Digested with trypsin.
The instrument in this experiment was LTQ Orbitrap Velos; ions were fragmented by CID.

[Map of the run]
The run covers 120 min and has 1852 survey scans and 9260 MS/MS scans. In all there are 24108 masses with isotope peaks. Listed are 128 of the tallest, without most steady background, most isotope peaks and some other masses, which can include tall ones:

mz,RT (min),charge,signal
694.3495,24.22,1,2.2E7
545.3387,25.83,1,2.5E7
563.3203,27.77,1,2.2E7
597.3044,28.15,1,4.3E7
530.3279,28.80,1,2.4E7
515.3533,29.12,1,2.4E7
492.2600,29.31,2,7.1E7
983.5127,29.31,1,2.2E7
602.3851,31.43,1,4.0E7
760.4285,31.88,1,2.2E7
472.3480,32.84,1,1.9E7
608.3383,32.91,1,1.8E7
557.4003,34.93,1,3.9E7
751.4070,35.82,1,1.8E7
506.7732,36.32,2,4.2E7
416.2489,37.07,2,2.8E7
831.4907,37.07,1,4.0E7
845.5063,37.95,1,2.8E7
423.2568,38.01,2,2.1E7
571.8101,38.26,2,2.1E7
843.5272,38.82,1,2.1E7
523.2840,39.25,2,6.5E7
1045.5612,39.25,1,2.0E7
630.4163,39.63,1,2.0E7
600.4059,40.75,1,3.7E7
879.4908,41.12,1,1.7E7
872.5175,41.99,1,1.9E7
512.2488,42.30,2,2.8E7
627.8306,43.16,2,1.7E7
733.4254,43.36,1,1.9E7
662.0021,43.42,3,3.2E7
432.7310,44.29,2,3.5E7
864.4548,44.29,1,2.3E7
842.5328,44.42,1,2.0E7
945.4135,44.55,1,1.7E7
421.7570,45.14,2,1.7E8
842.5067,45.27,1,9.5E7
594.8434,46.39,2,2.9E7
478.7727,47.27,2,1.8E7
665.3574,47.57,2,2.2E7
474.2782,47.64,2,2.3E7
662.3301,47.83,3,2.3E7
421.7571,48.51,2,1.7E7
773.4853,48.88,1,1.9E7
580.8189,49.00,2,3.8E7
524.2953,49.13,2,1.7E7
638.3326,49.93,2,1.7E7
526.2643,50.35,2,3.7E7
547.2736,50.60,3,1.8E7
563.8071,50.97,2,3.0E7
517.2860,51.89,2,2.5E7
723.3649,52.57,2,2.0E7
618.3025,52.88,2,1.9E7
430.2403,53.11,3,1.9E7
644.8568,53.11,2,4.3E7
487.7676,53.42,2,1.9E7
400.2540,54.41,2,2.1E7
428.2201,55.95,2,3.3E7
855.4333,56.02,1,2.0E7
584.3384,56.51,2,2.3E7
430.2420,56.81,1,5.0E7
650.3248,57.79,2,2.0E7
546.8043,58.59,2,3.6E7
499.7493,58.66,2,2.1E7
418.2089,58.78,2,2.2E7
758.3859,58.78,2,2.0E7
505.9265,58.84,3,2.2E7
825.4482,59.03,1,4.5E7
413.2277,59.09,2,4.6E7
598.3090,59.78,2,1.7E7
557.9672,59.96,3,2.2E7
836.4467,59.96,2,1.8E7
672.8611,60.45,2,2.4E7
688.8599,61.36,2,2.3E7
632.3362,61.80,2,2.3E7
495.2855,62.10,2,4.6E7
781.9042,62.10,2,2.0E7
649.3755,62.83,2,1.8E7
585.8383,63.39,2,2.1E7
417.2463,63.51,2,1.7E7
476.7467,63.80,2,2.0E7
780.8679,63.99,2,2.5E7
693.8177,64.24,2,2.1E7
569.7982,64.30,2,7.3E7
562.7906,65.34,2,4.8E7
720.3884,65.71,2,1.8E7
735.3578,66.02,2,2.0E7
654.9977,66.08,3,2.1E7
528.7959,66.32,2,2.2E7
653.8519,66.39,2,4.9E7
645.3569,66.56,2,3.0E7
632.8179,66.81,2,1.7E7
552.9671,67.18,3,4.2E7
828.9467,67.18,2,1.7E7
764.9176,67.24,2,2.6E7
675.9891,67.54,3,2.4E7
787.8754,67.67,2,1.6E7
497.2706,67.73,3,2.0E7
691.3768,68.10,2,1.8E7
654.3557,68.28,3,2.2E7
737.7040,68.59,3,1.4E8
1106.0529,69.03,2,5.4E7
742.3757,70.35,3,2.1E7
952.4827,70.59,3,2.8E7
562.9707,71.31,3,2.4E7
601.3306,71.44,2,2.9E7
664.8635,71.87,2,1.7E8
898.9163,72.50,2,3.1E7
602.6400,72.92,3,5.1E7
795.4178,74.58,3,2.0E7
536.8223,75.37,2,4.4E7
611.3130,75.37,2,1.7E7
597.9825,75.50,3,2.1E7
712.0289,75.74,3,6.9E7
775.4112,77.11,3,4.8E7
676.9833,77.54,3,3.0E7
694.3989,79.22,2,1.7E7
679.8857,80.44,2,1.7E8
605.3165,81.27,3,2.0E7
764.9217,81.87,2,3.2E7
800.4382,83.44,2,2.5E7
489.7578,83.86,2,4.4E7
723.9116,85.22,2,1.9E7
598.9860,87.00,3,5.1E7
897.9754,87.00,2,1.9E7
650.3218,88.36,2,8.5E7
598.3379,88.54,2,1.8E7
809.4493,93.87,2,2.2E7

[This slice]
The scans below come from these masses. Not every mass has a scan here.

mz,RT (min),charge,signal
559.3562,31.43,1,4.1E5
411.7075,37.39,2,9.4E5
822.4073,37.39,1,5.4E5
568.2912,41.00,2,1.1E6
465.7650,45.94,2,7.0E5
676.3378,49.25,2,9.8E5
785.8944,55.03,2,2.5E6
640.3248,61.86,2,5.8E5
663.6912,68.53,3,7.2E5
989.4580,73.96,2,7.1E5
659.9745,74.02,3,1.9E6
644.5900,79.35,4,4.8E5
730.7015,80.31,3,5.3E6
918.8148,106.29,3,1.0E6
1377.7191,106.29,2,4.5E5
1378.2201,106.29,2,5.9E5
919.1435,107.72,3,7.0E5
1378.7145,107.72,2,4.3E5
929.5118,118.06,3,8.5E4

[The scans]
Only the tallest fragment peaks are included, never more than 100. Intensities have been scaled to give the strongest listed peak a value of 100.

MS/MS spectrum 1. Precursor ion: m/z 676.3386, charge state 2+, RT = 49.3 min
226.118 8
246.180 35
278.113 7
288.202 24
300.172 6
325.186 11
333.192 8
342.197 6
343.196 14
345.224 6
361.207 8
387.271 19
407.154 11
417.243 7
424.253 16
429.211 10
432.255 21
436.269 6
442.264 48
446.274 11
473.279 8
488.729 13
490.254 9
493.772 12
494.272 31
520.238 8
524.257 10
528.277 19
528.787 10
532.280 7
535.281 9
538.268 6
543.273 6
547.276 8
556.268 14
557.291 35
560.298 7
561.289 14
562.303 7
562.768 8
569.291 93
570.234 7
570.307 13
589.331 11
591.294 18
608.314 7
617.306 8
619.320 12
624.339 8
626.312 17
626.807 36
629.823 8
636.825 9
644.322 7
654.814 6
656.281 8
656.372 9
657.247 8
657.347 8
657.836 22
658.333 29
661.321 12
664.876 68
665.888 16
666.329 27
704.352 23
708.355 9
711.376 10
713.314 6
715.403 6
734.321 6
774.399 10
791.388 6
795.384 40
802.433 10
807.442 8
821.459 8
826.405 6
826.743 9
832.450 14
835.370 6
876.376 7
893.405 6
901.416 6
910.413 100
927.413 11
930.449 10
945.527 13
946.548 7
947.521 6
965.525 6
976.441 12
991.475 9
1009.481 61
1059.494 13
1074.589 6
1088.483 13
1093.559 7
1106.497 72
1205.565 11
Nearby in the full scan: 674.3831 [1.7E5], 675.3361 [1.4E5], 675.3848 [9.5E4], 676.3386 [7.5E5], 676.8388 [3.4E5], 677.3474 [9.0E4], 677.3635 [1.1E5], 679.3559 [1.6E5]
Leading candidate: VDKVDSFAEDVK (0.99)
Peak identities: 246.180: y2 | 361.207: y3 | 490.254: y4 | 561.289: y5 | 708.355: y6 | 795.384: y7 | 910.413: y8 | 1009.481: y9 | 569.291: y10++ | 626.807: y11++ | 343.196: b3 | 442.264: b4 | 557.291: b5 | 644.322: b6 | 791.388: b7 | 991.475: b9 | 1106.497: b10 | 1205.565: b11 | 543.273: y5-H2O | 325.186: b3-H2O | 424.253: b4-H2O | 626.312: b6-H2O | 1088.483: b10-H2O

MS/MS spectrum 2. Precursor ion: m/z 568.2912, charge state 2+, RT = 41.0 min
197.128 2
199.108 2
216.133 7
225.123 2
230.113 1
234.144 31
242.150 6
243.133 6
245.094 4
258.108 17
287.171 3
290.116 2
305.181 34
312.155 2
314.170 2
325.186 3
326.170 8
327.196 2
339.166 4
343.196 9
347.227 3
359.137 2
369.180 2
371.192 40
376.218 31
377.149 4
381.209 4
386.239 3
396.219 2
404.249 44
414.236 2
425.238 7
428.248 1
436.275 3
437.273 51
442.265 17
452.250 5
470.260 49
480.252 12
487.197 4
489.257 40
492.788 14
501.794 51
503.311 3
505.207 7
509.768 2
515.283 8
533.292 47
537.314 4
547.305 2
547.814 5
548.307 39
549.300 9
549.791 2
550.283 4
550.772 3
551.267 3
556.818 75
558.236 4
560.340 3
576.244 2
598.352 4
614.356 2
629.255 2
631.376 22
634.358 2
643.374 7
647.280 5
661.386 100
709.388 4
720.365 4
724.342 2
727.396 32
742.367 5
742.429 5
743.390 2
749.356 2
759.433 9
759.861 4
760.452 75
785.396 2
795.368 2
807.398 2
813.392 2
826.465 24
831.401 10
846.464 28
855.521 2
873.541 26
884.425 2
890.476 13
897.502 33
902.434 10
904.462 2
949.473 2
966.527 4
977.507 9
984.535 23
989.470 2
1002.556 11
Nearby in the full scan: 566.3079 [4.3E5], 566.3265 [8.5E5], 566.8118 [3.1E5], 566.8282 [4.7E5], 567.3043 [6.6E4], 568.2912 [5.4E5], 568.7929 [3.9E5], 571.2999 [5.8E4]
Leading candidate: SAMSQAAIAASK (0.99)
Peak identities: 234.144: y2 | 305.181: y3 | 376.218: y4 | 560.340: y6 | 631.376: y7 | 759.433: y8 | 846.464: y9 | 977.507: y10 | 489.257: y10++ | 290.116: b3 | 377.149: b4 | 505.207: b5 | 576.244: b6 | 647.280: b7 | 831.401: b9 | 902.434: b10 | 989.470: b11 | 216.133: y2-H2O | 287.171: y3-H2O | 480.252: y10-H2O++ | 359.137: b4-H2O | 487.197: b5-H2O | 558.236: b6-H2O | 813.392: b9-H2O | 884.425: b10-H2O | 230.113: internal AAS | 343.196: internal IAAS

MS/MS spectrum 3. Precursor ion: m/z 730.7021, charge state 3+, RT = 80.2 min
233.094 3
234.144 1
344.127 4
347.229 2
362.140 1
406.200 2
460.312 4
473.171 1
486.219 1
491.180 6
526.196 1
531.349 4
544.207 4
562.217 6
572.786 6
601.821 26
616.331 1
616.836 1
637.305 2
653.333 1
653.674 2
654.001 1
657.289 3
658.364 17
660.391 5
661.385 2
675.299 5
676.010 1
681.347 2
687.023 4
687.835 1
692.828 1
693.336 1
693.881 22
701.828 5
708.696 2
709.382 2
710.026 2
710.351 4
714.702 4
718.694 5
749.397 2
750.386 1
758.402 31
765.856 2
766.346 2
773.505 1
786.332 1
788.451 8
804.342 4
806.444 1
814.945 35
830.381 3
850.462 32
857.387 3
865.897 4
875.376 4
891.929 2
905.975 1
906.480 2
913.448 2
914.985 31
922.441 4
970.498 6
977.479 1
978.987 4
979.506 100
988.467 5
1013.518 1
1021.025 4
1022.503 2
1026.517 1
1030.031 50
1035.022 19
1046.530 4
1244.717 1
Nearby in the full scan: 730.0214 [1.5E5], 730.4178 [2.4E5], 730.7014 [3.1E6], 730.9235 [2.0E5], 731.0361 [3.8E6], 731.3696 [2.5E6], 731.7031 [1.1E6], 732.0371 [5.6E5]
Leading candidate: no confident match

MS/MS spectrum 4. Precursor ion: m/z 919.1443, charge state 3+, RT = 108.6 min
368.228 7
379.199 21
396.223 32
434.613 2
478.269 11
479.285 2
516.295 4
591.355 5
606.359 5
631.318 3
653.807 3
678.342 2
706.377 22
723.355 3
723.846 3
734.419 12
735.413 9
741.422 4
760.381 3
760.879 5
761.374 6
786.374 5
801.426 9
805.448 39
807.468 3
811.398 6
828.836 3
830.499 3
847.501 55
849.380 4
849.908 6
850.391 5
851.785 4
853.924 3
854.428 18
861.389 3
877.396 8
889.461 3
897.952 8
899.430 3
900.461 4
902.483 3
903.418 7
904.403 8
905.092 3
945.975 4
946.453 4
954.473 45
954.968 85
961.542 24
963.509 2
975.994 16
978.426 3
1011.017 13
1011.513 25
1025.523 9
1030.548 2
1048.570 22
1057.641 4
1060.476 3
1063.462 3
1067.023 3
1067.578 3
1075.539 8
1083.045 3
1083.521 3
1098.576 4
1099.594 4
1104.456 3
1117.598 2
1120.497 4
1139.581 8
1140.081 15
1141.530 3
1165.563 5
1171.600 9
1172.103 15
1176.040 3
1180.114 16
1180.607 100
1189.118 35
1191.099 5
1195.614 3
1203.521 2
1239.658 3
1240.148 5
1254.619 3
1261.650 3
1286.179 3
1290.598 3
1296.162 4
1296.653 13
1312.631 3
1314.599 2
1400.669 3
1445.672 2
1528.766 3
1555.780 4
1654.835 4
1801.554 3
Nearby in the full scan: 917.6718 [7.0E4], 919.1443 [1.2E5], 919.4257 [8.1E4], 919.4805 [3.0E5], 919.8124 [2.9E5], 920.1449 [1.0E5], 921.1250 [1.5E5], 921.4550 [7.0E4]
Leading candidate: ANPIPIQIPIGSEDN[Deamidated]FSGVVDLVTMK (0.80)
Peak identities: 379.199: y3 | 478.269: y4 | 591.355: y5 | 706.377: y6 | 805.448: y7 | 961.542: y9 | 1048.570: y10 | 849.908: y16++ | 954.968: y18++ | 1011.513: y19++ | 1075.539: y20++ | 1180.607: y22++ | 396.223: b4 | 606.359: b6 | 734.419: b7 | 847.501: b8 | 1057.641: b10 | 1030.548: y10-H2O | 945.975: y18-H2O++ | 946.453: y18-NH3++ | 1067.023: y20-NH3++ | 1171.600: y22-H2O++ | 1172.103: y22-NH3++ | 368.228: a4

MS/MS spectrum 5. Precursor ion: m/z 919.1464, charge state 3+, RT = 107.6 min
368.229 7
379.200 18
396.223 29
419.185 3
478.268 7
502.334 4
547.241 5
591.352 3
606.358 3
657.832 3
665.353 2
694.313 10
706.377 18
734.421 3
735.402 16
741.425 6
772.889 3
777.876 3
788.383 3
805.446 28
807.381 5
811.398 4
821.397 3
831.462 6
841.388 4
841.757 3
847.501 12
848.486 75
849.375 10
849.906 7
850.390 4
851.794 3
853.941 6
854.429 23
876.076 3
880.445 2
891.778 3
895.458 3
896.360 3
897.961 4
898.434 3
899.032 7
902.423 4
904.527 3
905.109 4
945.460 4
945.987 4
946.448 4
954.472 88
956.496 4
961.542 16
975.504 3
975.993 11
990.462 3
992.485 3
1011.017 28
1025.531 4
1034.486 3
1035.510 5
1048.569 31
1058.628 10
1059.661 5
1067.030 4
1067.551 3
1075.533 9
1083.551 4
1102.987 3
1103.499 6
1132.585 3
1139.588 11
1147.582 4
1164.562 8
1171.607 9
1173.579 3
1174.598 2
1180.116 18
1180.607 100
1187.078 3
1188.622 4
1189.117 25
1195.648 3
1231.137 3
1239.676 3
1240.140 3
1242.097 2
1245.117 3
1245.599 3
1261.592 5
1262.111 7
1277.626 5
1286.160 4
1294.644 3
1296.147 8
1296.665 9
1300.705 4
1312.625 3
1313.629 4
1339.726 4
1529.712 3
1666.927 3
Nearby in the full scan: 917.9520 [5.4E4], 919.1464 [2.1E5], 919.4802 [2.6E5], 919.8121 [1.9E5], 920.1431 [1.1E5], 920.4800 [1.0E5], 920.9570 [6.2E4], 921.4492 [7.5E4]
Leading candidate: ANPIPIQ[Deamidated]IPIGSEDNFSGVVDLVTMK (0.99)
Peak identities: 379.200: y3 | 478.268: y4 | 591.352: y5 | 706.377: y6 | 805.446: y7 | 961.542: y9 | 1048.569: y10 | 1195.648: y11 | 954.472: y18++ | 1011.017: y19++ | 1075.533: y20++ | 1180.607: y22++ | 396.223: b4 | 606.358: b6 | 735.402: b7 | 848.486: b8 | 1058.628: b10 | 945.460: y18-H2O++ | 1067.030: y20-NH3++ | 1171.607: y22-H2O++ | 831.462: b8-NH3 | 368.229: a4

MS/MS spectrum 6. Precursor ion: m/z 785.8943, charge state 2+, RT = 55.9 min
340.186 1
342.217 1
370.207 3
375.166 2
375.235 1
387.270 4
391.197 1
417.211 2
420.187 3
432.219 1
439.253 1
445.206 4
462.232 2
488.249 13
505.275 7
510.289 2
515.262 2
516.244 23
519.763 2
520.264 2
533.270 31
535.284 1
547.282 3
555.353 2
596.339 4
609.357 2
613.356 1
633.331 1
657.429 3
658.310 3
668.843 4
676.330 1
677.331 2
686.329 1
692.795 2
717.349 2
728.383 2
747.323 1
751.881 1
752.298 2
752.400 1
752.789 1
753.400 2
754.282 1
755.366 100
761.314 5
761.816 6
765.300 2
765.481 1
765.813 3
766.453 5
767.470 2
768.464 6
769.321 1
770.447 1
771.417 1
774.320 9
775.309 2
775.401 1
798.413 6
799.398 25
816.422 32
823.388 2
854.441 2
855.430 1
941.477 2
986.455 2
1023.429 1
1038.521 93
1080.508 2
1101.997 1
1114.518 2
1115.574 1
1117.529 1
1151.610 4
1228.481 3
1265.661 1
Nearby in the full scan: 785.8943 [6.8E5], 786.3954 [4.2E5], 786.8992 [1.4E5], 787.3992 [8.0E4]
Leading candidate: YAANLPSVPPEDAAR (0.99)
Peak identities: 432.219: y4 | 658.310: y6 | 755.366: y7 | 854.441: y8 | 941.477: y9 | 1038.521: y10 | 519.763: y10++ | 1151.610: y11 | 1265.661: y12 | 633.331: y12++ | 668.843: y13++ | 420.187: b4 | 533.270: b5 | 717.349: b7 | 816.422: b8 | 462.232: y9-H2O++ | 515.262: b5-H2O | 516.244: b5-NH3 | 798.413: b8-H2O | 799.398: b8-NH3 | 505.275: a5 | 370.207: internal AANL | 520.264: y10++ iso1

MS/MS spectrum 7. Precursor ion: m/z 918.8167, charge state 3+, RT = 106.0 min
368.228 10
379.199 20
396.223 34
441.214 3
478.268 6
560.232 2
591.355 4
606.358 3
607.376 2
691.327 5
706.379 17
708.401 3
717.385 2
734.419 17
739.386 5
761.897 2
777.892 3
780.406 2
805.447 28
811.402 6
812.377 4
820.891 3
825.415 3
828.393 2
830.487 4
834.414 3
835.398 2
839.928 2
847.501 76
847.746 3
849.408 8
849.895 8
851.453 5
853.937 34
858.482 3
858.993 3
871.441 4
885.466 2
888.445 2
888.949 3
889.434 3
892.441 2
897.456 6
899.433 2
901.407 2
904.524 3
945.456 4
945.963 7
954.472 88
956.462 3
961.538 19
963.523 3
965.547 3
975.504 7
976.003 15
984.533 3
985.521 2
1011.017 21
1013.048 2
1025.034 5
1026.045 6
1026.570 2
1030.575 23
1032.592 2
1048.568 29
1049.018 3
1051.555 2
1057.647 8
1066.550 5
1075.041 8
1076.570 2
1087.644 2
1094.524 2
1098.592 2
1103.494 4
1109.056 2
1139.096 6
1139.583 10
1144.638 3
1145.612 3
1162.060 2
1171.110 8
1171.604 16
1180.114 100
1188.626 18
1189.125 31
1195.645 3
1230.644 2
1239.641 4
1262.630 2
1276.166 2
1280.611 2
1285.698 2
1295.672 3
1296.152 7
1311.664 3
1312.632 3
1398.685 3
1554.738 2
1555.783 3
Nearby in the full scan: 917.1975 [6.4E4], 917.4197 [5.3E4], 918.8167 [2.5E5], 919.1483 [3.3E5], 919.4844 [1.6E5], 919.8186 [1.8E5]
Relative to scan 5, the neutral mass is about 0.99 Da lighter. Shared peaks include scan 5's y5, y6, y7, y9, y10, y11, y18++ and y19++. Moved by the same mass, divided by the ion's charge: scan 5's b7 to 734.419, b8 to 847.501, b10 to 1057.647, y20++ to 1075.041, y22++ to 1180.114.
Leading candidate: ANPIPIQIPIGSEDNFSGVVDLVTMK (0.99)
Peak identities: 379.199: y3 | 478.268: y4 | 591.355: y5 | 706.379: y6 | 805.447: y7 | 904.524: y8 | 961.538: y9 | 1048.568: y10 | 1195.645: y11 | 820.891: y15++ | 849.408: y16++ | 954.472: y18++ | 1011.017: y19++ | 1075.041: y20++ | 1180.114: y22++ | 396.223: b4 | 606.358: b6 | 734.419: b7 | 847.501: b8 | 1057.647: b10 | 812.377: y15-NH3++ | 945.456: y18-H2O++ | 945.963: y18-NH3++ | 1171.110: y22-H2O++ | 1171.604: y22-NH3++ | 1276.166: y24-H2O++ | 717.385: b7-NH3 | 368.228: a4

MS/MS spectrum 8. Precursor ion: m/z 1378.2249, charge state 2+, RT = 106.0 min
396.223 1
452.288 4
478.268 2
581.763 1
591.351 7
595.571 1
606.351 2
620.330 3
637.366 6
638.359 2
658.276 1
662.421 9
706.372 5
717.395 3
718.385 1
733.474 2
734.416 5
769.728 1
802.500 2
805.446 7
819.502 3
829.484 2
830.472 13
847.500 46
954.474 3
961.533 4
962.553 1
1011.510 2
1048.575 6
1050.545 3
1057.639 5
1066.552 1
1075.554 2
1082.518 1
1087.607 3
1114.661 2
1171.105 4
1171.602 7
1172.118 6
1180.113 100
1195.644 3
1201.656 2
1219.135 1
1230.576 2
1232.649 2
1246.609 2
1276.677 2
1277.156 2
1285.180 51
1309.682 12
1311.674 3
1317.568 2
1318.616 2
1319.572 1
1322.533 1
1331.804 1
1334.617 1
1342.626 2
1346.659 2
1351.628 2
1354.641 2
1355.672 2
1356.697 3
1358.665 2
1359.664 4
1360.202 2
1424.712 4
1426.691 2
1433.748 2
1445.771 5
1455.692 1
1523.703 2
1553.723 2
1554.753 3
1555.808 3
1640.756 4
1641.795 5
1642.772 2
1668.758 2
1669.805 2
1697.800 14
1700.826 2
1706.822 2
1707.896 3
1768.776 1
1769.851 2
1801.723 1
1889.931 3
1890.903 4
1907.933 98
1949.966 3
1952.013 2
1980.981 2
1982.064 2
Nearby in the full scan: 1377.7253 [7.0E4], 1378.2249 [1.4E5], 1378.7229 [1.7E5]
Leading candidate: ANPIPIQIPIGSEDNFSGVVDLVTMK at M+1 (0.99)
Peak identities: 478.268: y4 | 591.351: y5 | 706.372: y6 | 805.446: y7 | 961.533: y9 | 1048.575: y10 | 1195.644: y11 | 1309.682: y12 | 1424.712: y13 | 1553.723: y14 | 1640.756: y15 | 1697.800: y16 | 1907.933: y18 | 954.474: y18++ | 1180.113: y22++ | 1285.180: y24++ | 396.223: b4 | 606.351: b6 | 734.416: b7 | 847.500: b8 | 1057.639: b10 | 1114.661: b11 | 1445.771: b14 | 1949.966: b19 | 1889.931: y18-H2O | 1890.903: y18-NH3 | 1171.105: y22-H2O++ | 1171.602: y22-NH3++ | 1276.677: y24-NH3++ | 717.395: b7-NH3 | 829.484: b8-H2O | 830.472: b8-NH3 | 819.502: a8 | 452.288: internal IPIQ | 662.421: internal PIPIQI

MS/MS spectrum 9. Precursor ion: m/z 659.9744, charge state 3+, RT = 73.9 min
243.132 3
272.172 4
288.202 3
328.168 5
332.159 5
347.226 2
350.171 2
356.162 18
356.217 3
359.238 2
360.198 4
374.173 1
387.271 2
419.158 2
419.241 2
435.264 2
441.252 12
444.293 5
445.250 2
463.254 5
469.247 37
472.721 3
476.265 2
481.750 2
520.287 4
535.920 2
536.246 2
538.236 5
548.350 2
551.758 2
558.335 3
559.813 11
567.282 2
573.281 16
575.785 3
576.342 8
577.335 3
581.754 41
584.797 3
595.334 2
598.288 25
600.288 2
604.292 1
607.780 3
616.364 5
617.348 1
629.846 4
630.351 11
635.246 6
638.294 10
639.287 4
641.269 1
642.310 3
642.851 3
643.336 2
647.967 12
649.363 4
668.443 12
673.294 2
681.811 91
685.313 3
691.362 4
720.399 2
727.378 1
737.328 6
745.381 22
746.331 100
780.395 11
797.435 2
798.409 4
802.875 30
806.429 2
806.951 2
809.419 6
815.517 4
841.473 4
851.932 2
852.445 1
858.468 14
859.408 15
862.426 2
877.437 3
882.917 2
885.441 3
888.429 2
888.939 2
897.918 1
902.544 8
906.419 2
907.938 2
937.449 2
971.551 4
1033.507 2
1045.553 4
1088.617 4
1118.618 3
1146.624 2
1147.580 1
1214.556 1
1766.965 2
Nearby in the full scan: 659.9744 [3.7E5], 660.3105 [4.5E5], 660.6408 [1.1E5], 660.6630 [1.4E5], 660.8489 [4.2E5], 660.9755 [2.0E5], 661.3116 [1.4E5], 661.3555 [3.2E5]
Leading candidate: EMLLESISMHDDSITEK (0.99)
Peak identities: 472.721: y8++ | 538.236: y9++ | 581.754: y10++ | 638.294: y11++ | 681.811: y12++ | 746.331: y13++ | 802.875: y14++ | 859.408: y15++ | 573.281: y15+++ | 374.173: b3 | 673.294: y12-NH3++ | 737.328: y13-H2O++ | 356.162: b3-H2O | 469.247: b4-H2O | 598.288: b5-H2O | 685.313: b6-H2O | 798.409: b7-H2O | 885.441: b8-H2O | 243.132: internal LE | 332.159: internal ISM | 356.217: internal LLE

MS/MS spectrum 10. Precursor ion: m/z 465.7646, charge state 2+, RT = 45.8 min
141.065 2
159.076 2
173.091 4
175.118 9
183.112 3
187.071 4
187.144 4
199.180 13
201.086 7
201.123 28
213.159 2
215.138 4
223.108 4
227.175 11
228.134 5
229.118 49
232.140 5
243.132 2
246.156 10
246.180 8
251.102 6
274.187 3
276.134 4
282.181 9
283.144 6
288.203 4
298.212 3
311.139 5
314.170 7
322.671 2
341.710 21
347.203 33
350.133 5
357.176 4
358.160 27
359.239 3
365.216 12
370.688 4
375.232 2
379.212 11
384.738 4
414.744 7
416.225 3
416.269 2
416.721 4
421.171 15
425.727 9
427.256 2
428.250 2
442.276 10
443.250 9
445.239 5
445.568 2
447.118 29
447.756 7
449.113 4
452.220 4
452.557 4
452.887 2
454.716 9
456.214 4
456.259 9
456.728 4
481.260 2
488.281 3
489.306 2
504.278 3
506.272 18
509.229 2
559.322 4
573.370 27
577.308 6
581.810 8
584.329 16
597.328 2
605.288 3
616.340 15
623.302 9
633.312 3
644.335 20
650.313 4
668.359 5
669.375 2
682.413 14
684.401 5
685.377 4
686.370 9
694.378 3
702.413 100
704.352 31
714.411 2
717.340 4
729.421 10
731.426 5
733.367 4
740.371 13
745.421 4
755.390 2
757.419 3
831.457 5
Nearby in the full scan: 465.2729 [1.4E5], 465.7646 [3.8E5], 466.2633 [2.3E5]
Leading candidate: ILAEEISR (0.75)
Peak identities: 175.118: y1 | 375.232: y3 | 504.278: y4 | 633.312: y5 | 704.352: y6 | 227.175: b2 | 298.212: b3 | 427.256: b4 | 669.375: b6 | 199.180: a2

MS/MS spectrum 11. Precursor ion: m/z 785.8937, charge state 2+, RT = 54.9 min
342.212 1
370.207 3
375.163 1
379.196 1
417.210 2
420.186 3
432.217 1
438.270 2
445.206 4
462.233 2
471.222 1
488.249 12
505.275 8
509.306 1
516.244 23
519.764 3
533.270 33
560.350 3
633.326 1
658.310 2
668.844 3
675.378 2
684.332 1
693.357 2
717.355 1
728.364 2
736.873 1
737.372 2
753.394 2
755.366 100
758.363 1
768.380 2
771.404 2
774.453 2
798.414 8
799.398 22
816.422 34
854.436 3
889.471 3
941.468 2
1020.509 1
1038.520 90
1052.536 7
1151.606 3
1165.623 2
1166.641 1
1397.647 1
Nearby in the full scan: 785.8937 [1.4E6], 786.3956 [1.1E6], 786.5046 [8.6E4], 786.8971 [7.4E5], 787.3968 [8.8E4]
Same precursor as scan 6. Recurring here: that scan's y7, y8, y9, y10, y10++, y11, y12++ and y13++.
Leading candidate: YAANLPSVPPEDAAR (0.99)
Peak identities: 432.217: y4 | 658.310: y6 | 755.366: y7 | 854.436: y8 | 941.468: y9 | 1038.520: y10 | 519.764: y10++ | 1151.606: y11 | 633.326: y12++ | 668.844: y13++ | 420.186: b4 | 533.270: b5 | 717.355: b7 | 816.422: b8 | 462.233: y9-H2O++ | 1020.509: y10-H2O | 516.244: b5-NH3 | 798.414: b8-H2O | 799.398: b8-NH3 | 505.275: a5 | 370.207: internal AANL

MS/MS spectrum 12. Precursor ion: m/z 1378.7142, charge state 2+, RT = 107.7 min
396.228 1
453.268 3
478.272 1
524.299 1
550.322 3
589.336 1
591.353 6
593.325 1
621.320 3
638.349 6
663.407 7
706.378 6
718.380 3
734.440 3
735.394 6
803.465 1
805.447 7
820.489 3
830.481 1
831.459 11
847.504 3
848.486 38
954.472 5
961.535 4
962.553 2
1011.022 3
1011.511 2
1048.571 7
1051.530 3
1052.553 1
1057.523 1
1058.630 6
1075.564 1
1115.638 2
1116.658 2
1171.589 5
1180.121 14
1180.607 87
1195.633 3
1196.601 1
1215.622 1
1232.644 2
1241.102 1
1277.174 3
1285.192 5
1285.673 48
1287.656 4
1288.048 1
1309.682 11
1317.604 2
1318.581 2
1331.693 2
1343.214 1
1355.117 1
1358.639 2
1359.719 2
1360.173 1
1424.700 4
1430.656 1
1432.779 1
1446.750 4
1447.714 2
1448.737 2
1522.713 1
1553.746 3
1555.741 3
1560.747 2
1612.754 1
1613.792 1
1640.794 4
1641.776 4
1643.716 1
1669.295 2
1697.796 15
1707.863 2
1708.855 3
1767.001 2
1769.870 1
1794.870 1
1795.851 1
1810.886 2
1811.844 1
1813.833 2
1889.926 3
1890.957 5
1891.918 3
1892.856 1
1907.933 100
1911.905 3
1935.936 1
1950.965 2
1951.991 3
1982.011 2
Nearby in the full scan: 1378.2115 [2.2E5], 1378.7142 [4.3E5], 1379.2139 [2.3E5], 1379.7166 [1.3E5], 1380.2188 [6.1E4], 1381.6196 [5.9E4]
Leading candidate: ANPIPIQ[Deamidated]IPIGSEDNFSGVVDLVTMK at M+1 (0.75) / AN[Deamidated]PIPIQIPIGSEDNFSGVVDLVTMK at M+1 (0.10)
Peak identities (first sequence): 478.272: y4 | 591.353: y5 | 706.378: y6 | 805.447: y7 | 961.535: y9 | 1048.571: y10 | 1195.633: y11 | 1309.682: y12 | 1424.700: y13 | 1553.746: y14 | 1640.794: y15 | 1697.796: y16 | 1810.886: y17 | 1907.933: y18 | 954.472: y18++ | 1011.022: y19++ | 1180.607: y22++ | 1285.673: y24++ | 396.228: b4 | 735.394: b7 | 848.486: b8 | 1058.630: b10 | 1115.638: b11 | 1446.750: b14 | 1707.863: b16 | 1794.870: b17 | 1950.965: b19 | 1889.926: y18-H2O | 1171.589: y22-H2O++ | 1277.174: y24-NH3++ | 589.336: b6-NH3 | 718.380: b7-NH3 | 830.481: b8-H2O | 831.459: b8-NH3 | 820.489: a8 | 453.268: internal IPIQ[Deamidated] | 550.322: internal PIPIQ[Deamidated] | 663.407: internal PIPIQ[Deamidated]I | 1708.855: b16 iso1

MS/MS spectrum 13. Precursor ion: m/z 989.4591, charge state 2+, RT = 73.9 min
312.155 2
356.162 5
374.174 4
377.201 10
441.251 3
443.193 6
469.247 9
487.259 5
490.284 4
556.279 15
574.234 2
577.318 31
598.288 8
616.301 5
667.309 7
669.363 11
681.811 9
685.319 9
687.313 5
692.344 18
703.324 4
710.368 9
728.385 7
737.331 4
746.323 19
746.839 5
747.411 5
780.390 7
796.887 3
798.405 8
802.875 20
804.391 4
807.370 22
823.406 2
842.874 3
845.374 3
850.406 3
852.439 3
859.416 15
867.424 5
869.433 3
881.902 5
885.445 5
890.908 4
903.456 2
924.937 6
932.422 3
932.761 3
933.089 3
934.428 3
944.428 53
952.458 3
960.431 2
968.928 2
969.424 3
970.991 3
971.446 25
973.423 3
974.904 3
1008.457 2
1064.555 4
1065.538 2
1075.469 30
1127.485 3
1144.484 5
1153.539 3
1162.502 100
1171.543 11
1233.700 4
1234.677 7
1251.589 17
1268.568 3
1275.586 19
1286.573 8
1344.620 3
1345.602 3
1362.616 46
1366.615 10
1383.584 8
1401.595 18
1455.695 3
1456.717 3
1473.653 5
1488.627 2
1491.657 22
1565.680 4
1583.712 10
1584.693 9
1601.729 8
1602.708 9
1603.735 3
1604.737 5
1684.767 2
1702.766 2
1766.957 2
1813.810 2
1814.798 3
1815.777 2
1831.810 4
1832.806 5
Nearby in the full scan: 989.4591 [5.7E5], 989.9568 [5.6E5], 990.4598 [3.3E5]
Same neutral mass as scan 9, at another charge and at about the same time. Shared peaks include scan 9's b3, y12++, y14++ and y15++.
Leading candidate: EMLLESISMHDDSITEK (0.99)
Peak identities: 377.201: y3 | 490.284: y4 | 577.318: y5 | 692.344: y6 | 807.370: y7 | 944.428: y8 | 1075.469: y9 | 1162.502: y10 | 1275.586: y11 | 1362.616: y12 | 681.811: y12++ | 1491.657: y13 | 1604.737: y14 | 802.875: y14++ | 859.416: y15++ | 924.937: y16++ | 374.174: b3 | 487.259: b4 | 616.301: b5 | 703.324: b6 | 903.456: b8 | 1171.543: b10 | 1286.573: b11 | 1401.595: b12 | 1488.627: b13 | 1601.729: b14 | 1702.766: b15 | 1831.810: b16 | 1144.484: y10-H2O | 1344.620: y12-H2O | 1345.602: y12-NH3 | 1473.653: y13-H2O | 737.331: y13-H2O++ | 850.406: y15-H2O++ | 356.162: b3-H2O | 469.247: b4-H2O | 598.288: b5-H2O | 685.319: b6-H2O | 798.405: b7-H2O | 885.445: b8-H2O | 1153.539: b10-H2O | 1268.568: b11-H2O | 1383.584: b12-H2O | 1583.712: b14-H2O | 1684.767: b15-H2O | 842.874: b15-H2O++ | 1813.810: b16-H2O | 1832.806: b16 iso1

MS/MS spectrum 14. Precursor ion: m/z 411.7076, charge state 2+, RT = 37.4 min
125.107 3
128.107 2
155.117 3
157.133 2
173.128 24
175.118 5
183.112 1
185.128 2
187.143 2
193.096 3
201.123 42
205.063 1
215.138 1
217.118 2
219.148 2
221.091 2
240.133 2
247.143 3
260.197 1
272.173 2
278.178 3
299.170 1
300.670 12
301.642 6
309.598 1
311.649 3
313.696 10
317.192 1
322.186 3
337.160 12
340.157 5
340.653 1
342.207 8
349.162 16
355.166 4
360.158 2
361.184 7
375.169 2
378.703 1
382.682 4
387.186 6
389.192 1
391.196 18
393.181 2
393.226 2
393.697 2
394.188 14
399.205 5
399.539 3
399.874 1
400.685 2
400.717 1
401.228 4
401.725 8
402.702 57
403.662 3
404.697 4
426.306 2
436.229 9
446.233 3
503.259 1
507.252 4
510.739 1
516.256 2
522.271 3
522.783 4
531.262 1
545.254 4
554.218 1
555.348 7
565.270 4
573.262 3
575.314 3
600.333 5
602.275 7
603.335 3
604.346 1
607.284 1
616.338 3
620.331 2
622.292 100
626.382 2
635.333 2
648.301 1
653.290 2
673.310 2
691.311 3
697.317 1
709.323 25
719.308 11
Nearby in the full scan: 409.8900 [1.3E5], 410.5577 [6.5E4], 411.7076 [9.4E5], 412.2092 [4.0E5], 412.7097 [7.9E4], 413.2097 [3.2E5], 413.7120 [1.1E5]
Leading candidate: LSGENFR (0.99)
Peak identities: 175.118: y1 | 322.186: y2 | 436.229: y3 | 565.270: y4 | 622.292: y5 | 311.649: y5++ | 709.323: y6 | 355.166: y6++ | 201.123: b2 | 387.186: b4 | 648.301: b6 | 691.311: y6-H2O | 183.112: b2-H2O | 240.133: b3-H2O | 173.128: a2 | 402.702: prec-H2O++

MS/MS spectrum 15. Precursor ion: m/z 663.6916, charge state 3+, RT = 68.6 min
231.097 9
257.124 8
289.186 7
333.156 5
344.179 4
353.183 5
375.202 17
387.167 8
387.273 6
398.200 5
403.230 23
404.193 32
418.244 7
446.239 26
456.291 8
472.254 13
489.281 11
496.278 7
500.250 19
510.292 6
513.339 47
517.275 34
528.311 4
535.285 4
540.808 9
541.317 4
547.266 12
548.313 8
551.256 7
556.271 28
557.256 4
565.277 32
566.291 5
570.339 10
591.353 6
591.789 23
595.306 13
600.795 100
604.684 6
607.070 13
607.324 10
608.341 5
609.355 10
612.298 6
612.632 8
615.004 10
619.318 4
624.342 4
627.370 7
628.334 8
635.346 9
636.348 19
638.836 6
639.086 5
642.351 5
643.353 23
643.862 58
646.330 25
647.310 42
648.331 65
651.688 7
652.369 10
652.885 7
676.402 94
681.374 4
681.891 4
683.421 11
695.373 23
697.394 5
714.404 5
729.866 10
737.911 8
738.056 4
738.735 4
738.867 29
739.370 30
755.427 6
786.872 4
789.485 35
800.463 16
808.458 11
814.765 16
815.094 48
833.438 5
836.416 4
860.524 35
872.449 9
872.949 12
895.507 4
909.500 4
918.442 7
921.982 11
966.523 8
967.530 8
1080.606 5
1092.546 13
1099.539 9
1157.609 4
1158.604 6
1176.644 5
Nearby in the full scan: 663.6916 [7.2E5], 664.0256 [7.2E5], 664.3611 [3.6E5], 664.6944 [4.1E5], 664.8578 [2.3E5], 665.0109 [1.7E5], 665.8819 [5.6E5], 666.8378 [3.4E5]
Leading candidate: EASQVIRESEALYPGIVK (0.90)
Peak identities: 513.339: y5 | 676.402: y6 | 789.485: y7 | 860.524: y8 | 681.374: y12++ | 737.911: y13++ | 628.334: b6 | 565.277: b10++ | 600.795: b11++ | 738.867: b13++ | 872.449: b16++ | 921.982: b17++ | 556.271: b10-H2O++ | 591.789: b11-H2O++ | 648.331: b12-H2O++ | 729.866: b13-H2O++ | 739.370: b13++ iso1 | 872.949: b16++ iso1

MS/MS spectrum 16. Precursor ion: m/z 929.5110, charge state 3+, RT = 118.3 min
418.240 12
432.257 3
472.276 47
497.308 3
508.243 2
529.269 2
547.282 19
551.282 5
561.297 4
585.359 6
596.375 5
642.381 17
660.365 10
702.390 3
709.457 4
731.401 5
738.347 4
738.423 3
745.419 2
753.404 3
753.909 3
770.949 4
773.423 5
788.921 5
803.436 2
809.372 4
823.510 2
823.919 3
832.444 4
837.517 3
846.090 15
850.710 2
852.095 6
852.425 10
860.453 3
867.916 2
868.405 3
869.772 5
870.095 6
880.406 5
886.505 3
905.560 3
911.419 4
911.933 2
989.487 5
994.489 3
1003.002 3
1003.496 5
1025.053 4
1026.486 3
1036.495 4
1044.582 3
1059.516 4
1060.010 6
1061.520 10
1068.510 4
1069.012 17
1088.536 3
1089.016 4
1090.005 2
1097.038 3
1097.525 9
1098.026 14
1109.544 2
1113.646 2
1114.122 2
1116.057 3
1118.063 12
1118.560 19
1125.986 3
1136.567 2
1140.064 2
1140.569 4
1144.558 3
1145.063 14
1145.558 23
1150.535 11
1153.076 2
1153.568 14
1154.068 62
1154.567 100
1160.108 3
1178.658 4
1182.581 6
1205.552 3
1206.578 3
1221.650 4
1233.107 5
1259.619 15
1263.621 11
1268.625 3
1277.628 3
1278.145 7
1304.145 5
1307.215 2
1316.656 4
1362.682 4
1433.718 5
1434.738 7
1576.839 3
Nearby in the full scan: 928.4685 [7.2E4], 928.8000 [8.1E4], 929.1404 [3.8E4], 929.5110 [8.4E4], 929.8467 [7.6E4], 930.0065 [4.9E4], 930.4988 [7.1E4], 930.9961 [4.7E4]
Leading candidate: AVIAIGNVVSTPLVIDSSFASALESGLR (0.35)
Peak identities: 432.257: y4 | 561.297: y5 | 745.419: y7 | 832.444: y8 | 1025.053: y20++ | 1160.108: y23++ | 837.517: b9

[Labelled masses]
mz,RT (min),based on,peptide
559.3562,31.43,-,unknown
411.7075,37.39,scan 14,LSGENFR
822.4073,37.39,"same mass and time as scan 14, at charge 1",LSGENFR
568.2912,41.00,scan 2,SAMSQAAIAASK
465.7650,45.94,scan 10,ILAEEISR (uncertain)
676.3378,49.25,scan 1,VDKVDSFAEDVK
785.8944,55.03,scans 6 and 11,YAANLPSVPPEDAAR
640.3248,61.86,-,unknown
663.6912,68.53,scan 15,EASQVIRESEALYPGIVK
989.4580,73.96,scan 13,EMLLESISMHDDSITEK
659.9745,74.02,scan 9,EMLLESISMHDDSITEK
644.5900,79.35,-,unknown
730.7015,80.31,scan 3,unknown
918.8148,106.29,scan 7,ANPIPIQIPIGSEDNFSGVVDLVTMK
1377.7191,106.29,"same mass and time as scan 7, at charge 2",ANPIPIQIPIGSEDNFSGVVDLVTMK
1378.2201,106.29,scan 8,ANPIPIQIPIGSEDNFSGVVDLVTMK at M+1
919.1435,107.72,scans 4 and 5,ANPIPIQ[Deamidated]IPIGSEDNFSGVVDLVTMK
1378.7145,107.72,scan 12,ANPIPIQ[Deamidated]IPIGSEDNFSGVVDLVTMK at M+1 (uncertain)
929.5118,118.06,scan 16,AVIAIGNVVSTPLVIDSSFASALESGLR (only a guess)